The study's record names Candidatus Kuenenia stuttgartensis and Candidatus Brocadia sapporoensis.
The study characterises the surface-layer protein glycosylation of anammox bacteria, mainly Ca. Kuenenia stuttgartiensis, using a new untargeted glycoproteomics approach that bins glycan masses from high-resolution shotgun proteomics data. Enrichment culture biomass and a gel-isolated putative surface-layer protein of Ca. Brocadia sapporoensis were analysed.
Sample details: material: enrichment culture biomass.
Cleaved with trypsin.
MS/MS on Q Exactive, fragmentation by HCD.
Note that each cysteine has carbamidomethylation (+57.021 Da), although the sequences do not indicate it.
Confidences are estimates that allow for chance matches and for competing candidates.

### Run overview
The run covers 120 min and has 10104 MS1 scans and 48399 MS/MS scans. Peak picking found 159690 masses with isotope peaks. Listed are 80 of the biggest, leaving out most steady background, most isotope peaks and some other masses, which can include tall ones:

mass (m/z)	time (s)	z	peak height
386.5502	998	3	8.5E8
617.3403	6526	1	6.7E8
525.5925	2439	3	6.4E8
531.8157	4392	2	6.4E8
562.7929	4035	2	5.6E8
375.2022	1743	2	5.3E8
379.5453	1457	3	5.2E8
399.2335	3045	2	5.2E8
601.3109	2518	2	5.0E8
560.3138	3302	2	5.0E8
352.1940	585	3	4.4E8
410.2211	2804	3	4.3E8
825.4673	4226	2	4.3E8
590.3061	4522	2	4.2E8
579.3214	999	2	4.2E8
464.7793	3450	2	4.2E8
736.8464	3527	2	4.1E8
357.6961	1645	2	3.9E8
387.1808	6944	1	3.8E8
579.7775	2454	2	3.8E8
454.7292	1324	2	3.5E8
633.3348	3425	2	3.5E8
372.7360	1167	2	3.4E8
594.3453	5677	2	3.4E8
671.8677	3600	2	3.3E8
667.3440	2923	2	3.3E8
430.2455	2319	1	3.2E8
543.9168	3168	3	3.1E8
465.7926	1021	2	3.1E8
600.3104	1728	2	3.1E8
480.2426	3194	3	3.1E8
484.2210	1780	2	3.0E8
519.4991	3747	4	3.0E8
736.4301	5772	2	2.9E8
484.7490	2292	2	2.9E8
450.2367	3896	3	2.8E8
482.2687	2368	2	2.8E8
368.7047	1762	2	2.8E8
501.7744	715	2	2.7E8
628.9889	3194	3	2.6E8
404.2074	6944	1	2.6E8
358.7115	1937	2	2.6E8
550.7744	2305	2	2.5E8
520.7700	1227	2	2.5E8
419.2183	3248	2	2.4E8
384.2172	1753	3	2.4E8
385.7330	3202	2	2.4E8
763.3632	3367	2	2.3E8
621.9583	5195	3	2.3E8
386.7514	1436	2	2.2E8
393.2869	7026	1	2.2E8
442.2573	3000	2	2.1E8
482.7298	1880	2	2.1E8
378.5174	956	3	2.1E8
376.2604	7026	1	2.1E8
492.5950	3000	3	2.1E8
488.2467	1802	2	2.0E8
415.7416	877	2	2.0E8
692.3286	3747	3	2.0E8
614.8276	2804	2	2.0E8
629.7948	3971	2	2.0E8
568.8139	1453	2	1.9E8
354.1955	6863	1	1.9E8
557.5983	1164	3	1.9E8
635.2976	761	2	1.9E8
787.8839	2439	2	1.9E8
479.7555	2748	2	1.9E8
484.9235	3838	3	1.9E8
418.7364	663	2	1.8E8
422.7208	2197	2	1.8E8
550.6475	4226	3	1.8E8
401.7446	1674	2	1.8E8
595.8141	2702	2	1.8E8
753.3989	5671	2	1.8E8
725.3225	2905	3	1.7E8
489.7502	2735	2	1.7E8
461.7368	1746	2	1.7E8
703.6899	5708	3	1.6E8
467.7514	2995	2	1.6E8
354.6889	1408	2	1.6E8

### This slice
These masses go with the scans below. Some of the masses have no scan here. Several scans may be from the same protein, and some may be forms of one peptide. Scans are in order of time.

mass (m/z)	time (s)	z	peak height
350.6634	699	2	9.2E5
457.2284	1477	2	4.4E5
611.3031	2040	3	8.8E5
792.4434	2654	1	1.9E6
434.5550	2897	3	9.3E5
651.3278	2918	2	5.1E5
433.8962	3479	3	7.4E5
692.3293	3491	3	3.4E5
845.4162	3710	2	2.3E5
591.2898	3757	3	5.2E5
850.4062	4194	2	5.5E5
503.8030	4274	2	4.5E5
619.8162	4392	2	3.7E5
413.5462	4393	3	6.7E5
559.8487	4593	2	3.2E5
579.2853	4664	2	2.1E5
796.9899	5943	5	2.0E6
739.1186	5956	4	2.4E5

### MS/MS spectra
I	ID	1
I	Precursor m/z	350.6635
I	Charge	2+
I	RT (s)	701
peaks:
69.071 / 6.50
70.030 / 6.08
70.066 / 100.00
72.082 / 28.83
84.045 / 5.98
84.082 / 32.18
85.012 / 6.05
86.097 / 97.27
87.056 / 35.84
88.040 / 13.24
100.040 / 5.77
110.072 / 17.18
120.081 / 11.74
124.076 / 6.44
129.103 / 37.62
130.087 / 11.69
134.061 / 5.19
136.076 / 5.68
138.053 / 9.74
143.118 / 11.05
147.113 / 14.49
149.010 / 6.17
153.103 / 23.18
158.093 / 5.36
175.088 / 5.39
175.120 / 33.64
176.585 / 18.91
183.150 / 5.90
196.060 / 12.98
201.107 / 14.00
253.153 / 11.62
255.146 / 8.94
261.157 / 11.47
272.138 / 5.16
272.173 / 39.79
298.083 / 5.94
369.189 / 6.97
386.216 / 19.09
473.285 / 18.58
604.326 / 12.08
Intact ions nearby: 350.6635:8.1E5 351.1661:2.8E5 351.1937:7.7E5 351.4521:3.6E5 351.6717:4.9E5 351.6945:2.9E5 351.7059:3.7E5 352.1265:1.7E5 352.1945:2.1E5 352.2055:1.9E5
Peak labels: no ion series assigned
Proposed peptide: none found

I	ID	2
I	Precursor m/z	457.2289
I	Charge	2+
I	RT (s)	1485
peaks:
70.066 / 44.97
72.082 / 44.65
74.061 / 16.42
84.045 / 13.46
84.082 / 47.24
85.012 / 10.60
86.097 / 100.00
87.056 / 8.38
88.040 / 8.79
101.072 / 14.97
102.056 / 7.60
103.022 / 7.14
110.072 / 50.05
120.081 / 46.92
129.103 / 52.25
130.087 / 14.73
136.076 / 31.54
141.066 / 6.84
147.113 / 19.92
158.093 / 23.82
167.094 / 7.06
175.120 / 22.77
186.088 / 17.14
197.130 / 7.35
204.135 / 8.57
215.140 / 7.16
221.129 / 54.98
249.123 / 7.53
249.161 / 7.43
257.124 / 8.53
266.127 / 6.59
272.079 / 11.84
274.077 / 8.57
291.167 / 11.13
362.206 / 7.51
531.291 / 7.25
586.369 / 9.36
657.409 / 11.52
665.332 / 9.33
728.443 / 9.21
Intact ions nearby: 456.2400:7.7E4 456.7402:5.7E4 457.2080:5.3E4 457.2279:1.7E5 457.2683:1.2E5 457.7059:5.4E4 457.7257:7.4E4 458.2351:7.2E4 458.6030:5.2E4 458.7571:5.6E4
Peak labels:
y1 +K: 147.113
y2 +G: 204.135
y3 +S: 291.167
y4 +A: 362.206
y7 +ATM: 665.332
b2 +TF: 249.123
y1-H2O: 129.103
y1-NH3: 130.087
a1: 74.061
a2: 221.129
Imm-K-NH3: 84.082
Imm-F: 120.081
Proposed peptide: TFATMASGK
ID confidence: very strong, 99%
Also possible: none found
Source protein: Uncharacterized protein (KsCSTR_03350, Q1PXX6, Kuenenia stuttgartiensis)

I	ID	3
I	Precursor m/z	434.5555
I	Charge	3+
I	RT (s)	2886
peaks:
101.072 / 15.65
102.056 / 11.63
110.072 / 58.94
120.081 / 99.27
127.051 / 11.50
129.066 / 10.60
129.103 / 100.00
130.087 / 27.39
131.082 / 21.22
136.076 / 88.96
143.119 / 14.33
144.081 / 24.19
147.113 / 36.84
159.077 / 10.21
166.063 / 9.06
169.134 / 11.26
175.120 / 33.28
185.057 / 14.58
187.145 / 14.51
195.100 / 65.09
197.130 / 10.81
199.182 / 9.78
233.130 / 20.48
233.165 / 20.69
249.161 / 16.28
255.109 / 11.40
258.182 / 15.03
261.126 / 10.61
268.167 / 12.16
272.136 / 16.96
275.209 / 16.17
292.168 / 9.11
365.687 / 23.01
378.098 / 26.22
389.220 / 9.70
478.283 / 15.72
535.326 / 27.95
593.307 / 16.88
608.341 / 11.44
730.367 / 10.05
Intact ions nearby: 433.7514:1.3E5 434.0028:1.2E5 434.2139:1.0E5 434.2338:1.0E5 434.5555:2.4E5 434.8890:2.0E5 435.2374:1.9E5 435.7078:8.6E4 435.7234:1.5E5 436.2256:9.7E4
Peak labels:
y1 +K: 147.113
y2 +K: 275.209
y4 +PY: 535.326
y4++: 268.167
b3 +DDM[+15.9949]: 378.098
y1-H2O: 129.103
y1-NH3: 130.087
y2-NH3: 258.182
int(PYK): 389.220
Imm-Y: 136.076
Proposed peptide: DDM[+15.9949]LYLPYKK
ID confidence: strong, 90%
Also possible: none found
Source protein: Hypothetical (Triheme) protein (KsCSTR_28140, Q1Q0T9, Kuenenia stuttgartiensis)

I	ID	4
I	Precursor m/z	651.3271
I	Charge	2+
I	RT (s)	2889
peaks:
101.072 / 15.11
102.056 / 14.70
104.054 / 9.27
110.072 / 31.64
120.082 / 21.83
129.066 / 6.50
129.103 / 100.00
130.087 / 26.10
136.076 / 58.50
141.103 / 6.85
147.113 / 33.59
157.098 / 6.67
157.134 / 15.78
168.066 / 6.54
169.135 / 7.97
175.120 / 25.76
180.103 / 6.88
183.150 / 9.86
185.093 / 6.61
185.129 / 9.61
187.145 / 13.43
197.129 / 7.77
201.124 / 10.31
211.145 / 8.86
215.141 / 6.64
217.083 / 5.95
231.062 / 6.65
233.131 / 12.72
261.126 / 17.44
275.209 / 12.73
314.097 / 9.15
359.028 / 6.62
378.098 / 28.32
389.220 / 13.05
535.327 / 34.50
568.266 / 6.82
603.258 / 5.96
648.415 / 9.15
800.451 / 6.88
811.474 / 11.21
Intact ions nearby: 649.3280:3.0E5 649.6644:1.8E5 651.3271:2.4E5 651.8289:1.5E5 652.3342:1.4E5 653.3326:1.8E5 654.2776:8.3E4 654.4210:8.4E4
Same neutral mass as scan 3, at another charge and at about the same time. The peaks in common include scan 3's b3, y1, y2 and y4.
Peak labels:
y1 +K: 147.113
y2 +K: 275.209
y4 +PY: 535.327
y5 +L: 648.415
y6 +Y: 811.474
b2 +DD: 231.062
b3 +M[+15.9949]: 378.098
y1-H2O: 129.103
y1-NH3: 130.087
b3-CH4SO: 314.097
int(PYK): 389.220
Imm-M: 104.054
Imm-Y: 136.076
Proposed peptide: DDM[+15.9949]LYLPYKK
ID confidence: very strong, 99%
Also possible: none found
Source protein: Hypothetical (Triheme) protein (KsCSTR_28140, Q1Q0T9, Kuenenia stuttgartiensis)

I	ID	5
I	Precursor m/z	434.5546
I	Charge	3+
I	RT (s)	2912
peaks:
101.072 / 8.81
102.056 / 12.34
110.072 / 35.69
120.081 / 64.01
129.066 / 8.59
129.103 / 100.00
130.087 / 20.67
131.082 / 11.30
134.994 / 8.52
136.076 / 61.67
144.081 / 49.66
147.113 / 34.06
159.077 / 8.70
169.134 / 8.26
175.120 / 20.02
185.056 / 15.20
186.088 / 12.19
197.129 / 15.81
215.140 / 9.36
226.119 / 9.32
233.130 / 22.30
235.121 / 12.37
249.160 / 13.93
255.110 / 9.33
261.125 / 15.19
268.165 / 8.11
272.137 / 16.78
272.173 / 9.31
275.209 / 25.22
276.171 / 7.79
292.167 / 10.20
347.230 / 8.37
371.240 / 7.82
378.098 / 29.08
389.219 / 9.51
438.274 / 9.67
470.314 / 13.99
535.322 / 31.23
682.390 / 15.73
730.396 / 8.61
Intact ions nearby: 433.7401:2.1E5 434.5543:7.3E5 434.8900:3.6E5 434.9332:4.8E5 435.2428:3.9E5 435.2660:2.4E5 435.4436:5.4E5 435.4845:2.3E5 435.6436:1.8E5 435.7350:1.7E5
Same neutral mass as scan 4, in a different charge state and at about the same time. Shared peaks include scan 4's b3, y1, y2 and y4.
Peak labels:
y1 +K: 147.113
y2 +K: 275.209
y3 +Y: 438.274
y4 +P: 535.322
y4++: 268.165
b3 +DDM[+15.9949]: 378.098
y1-H2O: 129.103
y1-NH3: 130.087
int(PYK): 389.219
Imm-Y: 136.076
Proposed peptide: DDM[+15.9949]LYLPYKK
ID confidence: very strong, 99%
Also possible: none found
Source protein: Hypothetical (Triheme) protein (KsCSTR_28140, Q1Q0T9, Kuenenia stuttgartiensis)

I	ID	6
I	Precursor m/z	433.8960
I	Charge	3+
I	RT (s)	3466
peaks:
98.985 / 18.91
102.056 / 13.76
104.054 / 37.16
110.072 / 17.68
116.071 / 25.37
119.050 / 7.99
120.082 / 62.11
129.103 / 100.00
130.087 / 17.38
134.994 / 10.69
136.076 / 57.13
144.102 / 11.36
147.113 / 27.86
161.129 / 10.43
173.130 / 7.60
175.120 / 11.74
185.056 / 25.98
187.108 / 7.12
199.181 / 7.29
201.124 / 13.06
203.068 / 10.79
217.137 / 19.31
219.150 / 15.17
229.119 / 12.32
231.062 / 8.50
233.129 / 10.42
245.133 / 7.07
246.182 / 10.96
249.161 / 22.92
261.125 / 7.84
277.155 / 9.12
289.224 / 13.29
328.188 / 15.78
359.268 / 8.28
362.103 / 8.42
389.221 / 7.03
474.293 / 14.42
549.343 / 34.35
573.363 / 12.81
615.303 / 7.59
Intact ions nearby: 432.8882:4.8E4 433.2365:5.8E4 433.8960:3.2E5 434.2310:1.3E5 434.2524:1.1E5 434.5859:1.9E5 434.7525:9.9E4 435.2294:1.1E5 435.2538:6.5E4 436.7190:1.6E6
Peak labels:
y1 +K: 147.113
y2 +K[+14.0157]: 289.224
y4 +PY: 549.343
b2 +DD: 231.062
b3 +M: 362.103
y1-H2O: 129.103
y1-NH3: 130.087
a2: 203.068
Imm-M: 104.054
Imm-Y: 136.076
Proposed peptide: DDMLYLPYK[+14.0157]K
ID confidence: strong, 90%
Also possible: none found
Source protein: Hypothetical (Triheme) protein (KsCSTR_28140, Q1Q0T9, Kuenenia stuttgartiensis)

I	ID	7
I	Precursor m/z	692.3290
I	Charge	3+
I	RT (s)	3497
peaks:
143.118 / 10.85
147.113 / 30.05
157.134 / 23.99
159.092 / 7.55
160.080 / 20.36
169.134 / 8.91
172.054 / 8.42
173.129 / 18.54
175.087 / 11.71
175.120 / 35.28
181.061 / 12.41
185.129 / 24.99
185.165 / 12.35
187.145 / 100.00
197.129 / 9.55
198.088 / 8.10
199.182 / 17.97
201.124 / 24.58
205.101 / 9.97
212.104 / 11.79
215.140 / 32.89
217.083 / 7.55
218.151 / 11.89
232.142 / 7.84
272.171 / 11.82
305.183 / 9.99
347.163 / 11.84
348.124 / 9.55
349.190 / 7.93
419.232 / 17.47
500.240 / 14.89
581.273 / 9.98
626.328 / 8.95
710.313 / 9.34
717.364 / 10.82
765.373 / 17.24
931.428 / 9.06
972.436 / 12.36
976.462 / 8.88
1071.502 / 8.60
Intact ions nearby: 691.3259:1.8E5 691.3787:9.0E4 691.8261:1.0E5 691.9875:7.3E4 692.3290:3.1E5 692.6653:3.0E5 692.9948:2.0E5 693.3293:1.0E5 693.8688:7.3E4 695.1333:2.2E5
Peak labels: no ion series assigned
Proposed peptide: no confident match

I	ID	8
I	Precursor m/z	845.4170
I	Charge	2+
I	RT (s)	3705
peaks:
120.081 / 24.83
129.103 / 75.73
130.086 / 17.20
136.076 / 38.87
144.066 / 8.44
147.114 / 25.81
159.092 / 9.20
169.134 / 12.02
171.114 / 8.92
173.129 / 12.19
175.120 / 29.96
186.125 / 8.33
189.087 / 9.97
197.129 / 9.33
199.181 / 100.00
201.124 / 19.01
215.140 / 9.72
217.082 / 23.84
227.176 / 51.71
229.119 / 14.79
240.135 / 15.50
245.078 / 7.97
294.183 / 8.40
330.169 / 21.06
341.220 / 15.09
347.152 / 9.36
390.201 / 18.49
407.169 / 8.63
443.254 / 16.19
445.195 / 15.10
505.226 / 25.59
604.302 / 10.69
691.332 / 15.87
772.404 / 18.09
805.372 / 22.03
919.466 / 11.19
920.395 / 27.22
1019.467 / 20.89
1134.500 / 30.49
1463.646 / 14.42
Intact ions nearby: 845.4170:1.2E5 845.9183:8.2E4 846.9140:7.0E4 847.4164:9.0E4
Peak labels:
y1 +K: 147.114
y3 +NE: 390.201
y4 +D: 505.226
y5 +V: 604.302
y6 +S: 691.332
y7 +N: 805.372
y8 +D: 920.395
y9 +V: 1019.467
y10 +D: 1134.500
y13 +TDI: 1463.646
b2 +LI: 227.176
b4 +TD: 443.254
y1-H2O: 129.103
y1-NH3: 130.086
a2: 199.181
int(TD-CO): 189.087
int(IT-H2O): 197.129
int(DI-CO): 201.124
int(IT): 215.140
int(TD): 217.082
int(DI): 229.119
int(ITD): 330.169
int(TDID): 445.195
Proposed peptide: LITDIDVDNSVDNEK
ID confidence: very strong, 99%
Also possible: none found
Source protein: CRISPR-associated helicase Cas3 (KSMBR1_2760, A0A2C9CKD2, Kuenenia stuttgartiensis)

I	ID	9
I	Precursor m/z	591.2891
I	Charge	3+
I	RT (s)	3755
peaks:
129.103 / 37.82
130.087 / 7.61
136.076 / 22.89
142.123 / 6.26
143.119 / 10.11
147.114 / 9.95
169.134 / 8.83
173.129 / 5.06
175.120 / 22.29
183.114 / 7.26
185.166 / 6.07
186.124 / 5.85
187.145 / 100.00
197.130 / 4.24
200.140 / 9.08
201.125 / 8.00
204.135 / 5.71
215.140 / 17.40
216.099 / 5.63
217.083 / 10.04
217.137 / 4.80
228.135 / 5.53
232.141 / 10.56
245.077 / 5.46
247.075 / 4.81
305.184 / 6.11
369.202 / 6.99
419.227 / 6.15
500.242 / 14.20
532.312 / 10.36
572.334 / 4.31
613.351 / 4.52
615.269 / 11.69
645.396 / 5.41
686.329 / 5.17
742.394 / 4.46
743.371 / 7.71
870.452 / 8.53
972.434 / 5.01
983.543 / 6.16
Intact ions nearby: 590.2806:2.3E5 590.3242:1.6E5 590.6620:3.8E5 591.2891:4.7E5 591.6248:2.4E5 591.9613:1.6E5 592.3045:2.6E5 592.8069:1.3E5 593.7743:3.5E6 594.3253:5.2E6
Peak labels:
y1 +R: 175.120
y4 +FYK: 613.351
y5 +E: 742.394
y6 +Q: 870.452
y7 +L: 983.543
b2 +TI: 215.140
b2-H2O: 197.130
a2: 187.145
int(SE): 217.083
int(DE): 245.077
int(ELQE): 500.242
Imm-Y: 136.076
Proposed peptide: TIDENSELQEFYKR
ID confidence: strong, 90%
Also possible: none found
Source protein: CRISPR-associated helicase Cas3 (KSMBR1_2760, A0A2C9CKD2, Kuenenia stuttgartiensis)

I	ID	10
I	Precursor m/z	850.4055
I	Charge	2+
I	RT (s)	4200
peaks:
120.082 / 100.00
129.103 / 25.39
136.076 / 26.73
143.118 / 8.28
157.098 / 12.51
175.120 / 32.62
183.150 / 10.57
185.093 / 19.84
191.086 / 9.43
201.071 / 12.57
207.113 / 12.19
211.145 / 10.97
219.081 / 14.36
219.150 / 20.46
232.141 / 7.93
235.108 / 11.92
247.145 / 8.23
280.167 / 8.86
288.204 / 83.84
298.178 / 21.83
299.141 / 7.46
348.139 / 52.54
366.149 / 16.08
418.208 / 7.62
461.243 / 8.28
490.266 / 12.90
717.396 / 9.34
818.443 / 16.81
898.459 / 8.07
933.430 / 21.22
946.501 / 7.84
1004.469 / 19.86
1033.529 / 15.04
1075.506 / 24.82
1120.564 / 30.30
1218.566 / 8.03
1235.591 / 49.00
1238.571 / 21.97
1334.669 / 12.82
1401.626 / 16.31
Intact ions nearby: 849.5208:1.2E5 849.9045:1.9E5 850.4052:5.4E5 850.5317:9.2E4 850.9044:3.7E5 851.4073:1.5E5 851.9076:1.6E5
Peak labels:
y1 +R: 175.120
y2 +I: 288.204
y4 +SD: 490.266
y6 +NI: 717.396
y7 +T: 818.443
y8 +Q: 946.501
y9 +S: 1033.529
y10 +S: 1120.564
y11 +D: 1235.591
y12 +V: 1334.669
b2 +MS: 219.081
b3 +F: 366.149
y11-NH3: 1218.566
b2-H2O: 201.071
b3-H2O: 348.139
a2: 191.086
int(SF-CO): 207.113
int(FV-CO): 219.150
int(SF): 235.108
int(FV): 247.145
Imm-F: 120.082
Proposed peptide: MSFVDSSQTNISDIR
ID confidence: very strong, 99%
Also possible: none found
Source protein: CRISPR-associated helicase Cas3 (KSMBR1_2760, A0A2C9CKD2, Kuenenia stuttgartiensis)
Another precursor seems to contribute: SPIYYAAGSIEEGEGR (2+, m/z 849.90): b2 185.093, y2 232.141, b3 298.178, y4 418.208, b4 461.243, y9 933.430, y10 1004.469, y11 1075.506, y12 1238.571, y13 1401.626

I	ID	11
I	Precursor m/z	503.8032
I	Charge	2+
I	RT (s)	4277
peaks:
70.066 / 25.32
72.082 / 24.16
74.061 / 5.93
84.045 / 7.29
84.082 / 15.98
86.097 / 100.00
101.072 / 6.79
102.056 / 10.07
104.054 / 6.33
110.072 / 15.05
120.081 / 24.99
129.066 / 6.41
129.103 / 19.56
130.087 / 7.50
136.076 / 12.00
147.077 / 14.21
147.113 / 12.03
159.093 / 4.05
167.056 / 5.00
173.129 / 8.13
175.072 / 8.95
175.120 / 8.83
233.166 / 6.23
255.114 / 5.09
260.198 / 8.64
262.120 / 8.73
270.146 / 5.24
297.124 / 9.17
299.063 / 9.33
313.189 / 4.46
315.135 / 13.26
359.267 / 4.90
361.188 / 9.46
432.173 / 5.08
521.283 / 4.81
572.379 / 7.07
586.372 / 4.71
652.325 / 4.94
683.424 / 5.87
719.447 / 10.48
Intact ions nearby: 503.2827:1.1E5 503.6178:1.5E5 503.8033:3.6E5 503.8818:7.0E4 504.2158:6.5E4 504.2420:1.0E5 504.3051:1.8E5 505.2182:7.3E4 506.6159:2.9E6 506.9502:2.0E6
Peak labels:
y1 +K: 147.113
y2 +L: 260.198
y3 +V: 359.267
y5 +NV: 572.379
y6 +F: 719.447
b2 +SS: 175.072
y1-H2O: 129.103
y1-NH3: 130.087
b3-H2O: 270.146
a2: 147.077
int(FN): 262.120
int(NVV): 313.189
int(FNV): 361.188
Imm-V: 72.082
Imm-K-NH3: 84.082
Imm-L/I: 86.097
Imm-F: 120.081
Proposed peptide: SSLFNVVLK
ID confidence: very strong, 99%
Also possible: none found
Source protein: CRISPR-associated helicase Cas3 (KSMBR1_2760, A0A2C9CKD2, Kuenenia stuttgartiensis)

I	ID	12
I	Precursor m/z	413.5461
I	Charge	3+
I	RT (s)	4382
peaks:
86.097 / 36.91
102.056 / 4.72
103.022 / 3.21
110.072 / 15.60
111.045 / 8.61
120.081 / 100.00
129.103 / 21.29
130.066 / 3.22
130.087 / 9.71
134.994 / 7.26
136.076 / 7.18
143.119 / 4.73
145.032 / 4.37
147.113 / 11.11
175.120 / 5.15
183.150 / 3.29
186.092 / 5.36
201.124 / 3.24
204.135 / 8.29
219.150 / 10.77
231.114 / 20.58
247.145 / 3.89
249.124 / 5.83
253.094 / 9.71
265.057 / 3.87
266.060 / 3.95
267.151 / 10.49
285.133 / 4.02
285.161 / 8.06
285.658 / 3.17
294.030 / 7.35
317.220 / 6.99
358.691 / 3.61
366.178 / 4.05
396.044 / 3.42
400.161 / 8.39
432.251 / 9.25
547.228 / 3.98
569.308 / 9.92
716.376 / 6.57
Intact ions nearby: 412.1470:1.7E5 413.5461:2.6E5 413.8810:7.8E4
Peak labels:
y1 +K: 147.113
y2 +G: 204.135
y3 +I: 317.220
y4 +D: 432.251
y5 +H: 569.308
y6 +F: 716.376
y6++: 358.691
y1-H2O: 129.103
y1-NH3: 130.087
a1: 102.056
a2: 249.124
int(FV-CO): 219.150
int(FV): 247.145
int(HD): 253.094
int(HDI): 366.178
int(FHD): 400.161
Imm-L/I: 86.097
Imm-H: 110.072
Imm-F: 120.081
Proposed peptide: EFVFFHDIGK
ID confidence: very strong, 99%
Also possible: none found
Source protein: CRISPR-associated helicase Cas3 (KSMBR1_2760, A0A2C9CKD2, Kuenenia stuttgartiensis)

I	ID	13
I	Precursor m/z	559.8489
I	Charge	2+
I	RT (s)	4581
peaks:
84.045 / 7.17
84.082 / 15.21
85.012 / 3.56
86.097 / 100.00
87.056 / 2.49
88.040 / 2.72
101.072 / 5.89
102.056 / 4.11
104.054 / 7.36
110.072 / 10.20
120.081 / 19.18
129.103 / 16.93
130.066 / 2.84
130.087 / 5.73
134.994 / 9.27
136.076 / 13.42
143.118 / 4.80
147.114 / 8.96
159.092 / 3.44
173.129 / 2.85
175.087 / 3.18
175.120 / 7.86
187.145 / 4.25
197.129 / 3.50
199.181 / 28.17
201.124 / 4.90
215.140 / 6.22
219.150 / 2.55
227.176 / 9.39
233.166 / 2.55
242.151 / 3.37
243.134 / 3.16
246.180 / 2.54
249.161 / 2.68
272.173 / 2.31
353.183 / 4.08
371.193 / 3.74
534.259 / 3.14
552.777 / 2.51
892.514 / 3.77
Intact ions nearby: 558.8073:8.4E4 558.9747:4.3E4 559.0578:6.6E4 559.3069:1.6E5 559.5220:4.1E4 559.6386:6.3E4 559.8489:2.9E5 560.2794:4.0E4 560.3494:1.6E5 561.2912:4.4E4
Peak labels:
y1 +K: 147.114
y2 +V: 246.180
y7: 892.514
b2 +LL: 227.176
y1-H2O: 129.103
y1-NH3: 130.087
a2: 199.181
int(LE-CO): 215.140
int(LQ): 242.151
int(LE): 243.134
int(ELQ-H2O): 353.183
int(ELQ): 371.193
int(ELQY): 534.259
Imm-E-H2O: 84.045
Imm-K-NH3: 84.082
Imm-L/I: 86.097
Imm-Q: 101.072
Imm-E: 102.056
Imm-Y: 136.076
Proposed peptide: LLELQYIVK
ID confidence: strong, 90%
Also possible: none found
Source protein: Adenylyl-sulfate kinase (CysC, Q1Q799, Kuenenia stuttgartiensis)

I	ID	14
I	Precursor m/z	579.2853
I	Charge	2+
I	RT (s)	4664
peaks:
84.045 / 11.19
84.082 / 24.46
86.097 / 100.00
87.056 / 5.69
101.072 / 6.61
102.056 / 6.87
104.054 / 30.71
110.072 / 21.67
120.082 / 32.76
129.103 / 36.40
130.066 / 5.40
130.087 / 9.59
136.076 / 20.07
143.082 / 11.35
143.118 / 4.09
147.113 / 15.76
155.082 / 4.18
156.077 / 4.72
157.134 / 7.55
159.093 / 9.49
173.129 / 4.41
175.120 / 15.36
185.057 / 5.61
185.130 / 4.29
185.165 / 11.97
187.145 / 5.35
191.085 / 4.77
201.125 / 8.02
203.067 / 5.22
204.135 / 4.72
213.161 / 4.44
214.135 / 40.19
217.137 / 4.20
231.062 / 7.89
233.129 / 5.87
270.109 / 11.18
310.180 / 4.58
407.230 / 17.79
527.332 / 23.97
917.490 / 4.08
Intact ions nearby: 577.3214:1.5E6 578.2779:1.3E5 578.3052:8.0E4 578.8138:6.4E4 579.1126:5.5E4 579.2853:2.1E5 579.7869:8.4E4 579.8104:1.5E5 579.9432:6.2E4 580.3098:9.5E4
Compared with scan 6, the neutral mass is about 142.11 Da lighter. The peaks in common include scan 6's b2 and y1. Shifted by that mass: that scan's y4 to 407.230 (y3 here).
Peak labels:
y1 +K: 147.113
y2 +Y: 310.180
y3 +P: 407.230
b2 +DD: 231.062
y1-H2O: 129.103
y1-NH3: 130.087
a2: 203.067
Imm-K-NH3: 84.082
Imm-L/I: 86.097
Imm-M: 104.054
Imm-Y: 136.076
Proposed peptide: DDMLYLPYK
ID confidence: very strong, 99%
Also possible: none found
Source protein: Hypothetical (Triheme) protein (KsCSTR_28140, Q1Q0T9, Kuenenia stuttgartiensis)

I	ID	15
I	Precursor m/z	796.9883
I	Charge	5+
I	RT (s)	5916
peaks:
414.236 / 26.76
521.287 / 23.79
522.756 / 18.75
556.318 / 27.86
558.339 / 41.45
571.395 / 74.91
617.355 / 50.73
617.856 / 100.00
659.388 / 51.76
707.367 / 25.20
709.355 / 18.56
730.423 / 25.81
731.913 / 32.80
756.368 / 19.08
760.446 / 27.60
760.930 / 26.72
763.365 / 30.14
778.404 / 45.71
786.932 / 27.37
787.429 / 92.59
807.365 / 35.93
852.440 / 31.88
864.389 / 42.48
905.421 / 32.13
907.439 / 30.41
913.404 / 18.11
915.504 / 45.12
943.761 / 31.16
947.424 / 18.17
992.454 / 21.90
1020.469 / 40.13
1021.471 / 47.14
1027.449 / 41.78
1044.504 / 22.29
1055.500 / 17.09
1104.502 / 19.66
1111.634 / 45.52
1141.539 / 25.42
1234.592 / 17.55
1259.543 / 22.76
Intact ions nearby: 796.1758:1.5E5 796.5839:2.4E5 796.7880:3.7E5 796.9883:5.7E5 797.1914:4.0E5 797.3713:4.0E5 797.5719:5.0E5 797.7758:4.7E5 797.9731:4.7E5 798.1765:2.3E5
Peak labels: no ion series assigned
Proposed peptide: not identified

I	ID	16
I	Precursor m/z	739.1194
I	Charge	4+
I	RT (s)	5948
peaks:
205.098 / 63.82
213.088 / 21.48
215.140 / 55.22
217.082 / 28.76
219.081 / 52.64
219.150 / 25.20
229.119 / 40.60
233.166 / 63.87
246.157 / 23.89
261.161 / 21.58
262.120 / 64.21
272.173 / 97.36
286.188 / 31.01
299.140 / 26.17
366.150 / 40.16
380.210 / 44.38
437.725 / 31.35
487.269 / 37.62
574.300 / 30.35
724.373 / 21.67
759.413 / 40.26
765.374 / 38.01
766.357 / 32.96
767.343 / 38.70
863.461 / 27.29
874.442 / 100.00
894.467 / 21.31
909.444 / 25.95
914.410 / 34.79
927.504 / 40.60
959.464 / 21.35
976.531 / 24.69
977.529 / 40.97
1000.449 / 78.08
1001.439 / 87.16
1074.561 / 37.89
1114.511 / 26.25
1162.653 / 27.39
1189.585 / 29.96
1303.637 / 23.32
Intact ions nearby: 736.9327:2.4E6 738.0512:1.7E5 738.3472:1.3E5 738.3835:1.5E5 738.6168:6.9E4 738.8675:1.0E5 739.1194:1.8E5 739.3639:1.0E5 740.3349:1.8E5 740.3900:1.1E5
Peak labels: no ion series assigned
Proposed peptide: none found

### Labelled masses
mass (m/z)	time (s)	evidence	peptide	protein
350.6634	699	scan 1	not assigned	-
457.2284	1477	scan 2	TFATMASGK	Uncharacterized protein (Q1PXX6)
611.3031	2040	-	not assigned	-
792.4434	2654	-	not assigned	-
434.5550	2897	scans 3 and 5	DDM[+15.9949]LYLPYKK	Hypothetical (Triheme) protein (Q1Q0T9)
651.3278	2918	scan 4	DDM[+15.9949]LYLPYKK	Hypothetical (Triheme) protein (Q1Q0T9)
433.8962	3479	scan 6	DDMLYLPYK[+14.0157]K	Hypothetical (Triheme) protein (Q1Q0T9)
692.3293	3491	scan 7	not assigned	-
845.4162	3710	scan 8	LITDIDVDNSVDNEK	CRISPR-associated helicase Cas3 (A0A2C9CKD2)
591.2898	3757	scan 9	TIDENSELQEFYKR	CRISPR-associated helicase Cas3 (A0A2C9CKD2)
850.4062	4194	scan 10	MSFVDSSQTNISDIR	CRISPR-associated helicase Cas3 (A0A2C9CKD2)
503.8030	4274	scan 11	SSLFNVVLK	CRISPR-associated helicase Cas3 (A0A2C9CKD2)
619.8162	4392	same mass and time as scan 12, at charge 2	EFVFFHDIGK	CRISPR-associated helicase Cas3 (A0A2C9CKD2)
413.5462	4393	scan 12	EFVFFHDIGK	CRISPR-associated helicase Cas3 (A0A2C9CKD2)
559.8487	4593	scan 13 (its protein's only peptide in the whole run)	LLELQYIVK	CysC (rests on one peptide)
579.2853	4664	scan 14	DDMLYLPYK	Hypothetical (Triheme) protein (Q1Q0T9)
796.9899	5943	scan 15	not assigned	-
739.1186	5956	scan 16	not assigned	-

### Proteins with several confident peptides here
- Scans 3, 4, 5, 6 and 14: 2 peptides of Hypothetical (Triheme) protein (KsCSTR_28140, Q1Q0T9, Kuenenia stuttgartiensis). These scans cover residues 225-234 of its 236 residues.
- Scans 8, 9, 10, 11 and 12: 5 peptides of CRISPR-associated helicase Cas3 (KSMBR1_2760, A0A2C9CKD2, Kuenenia stuttgartiensis). These scans cover residues 2-10, 54-68, 75-84, 693-706 and 717-731 of its 852 residues.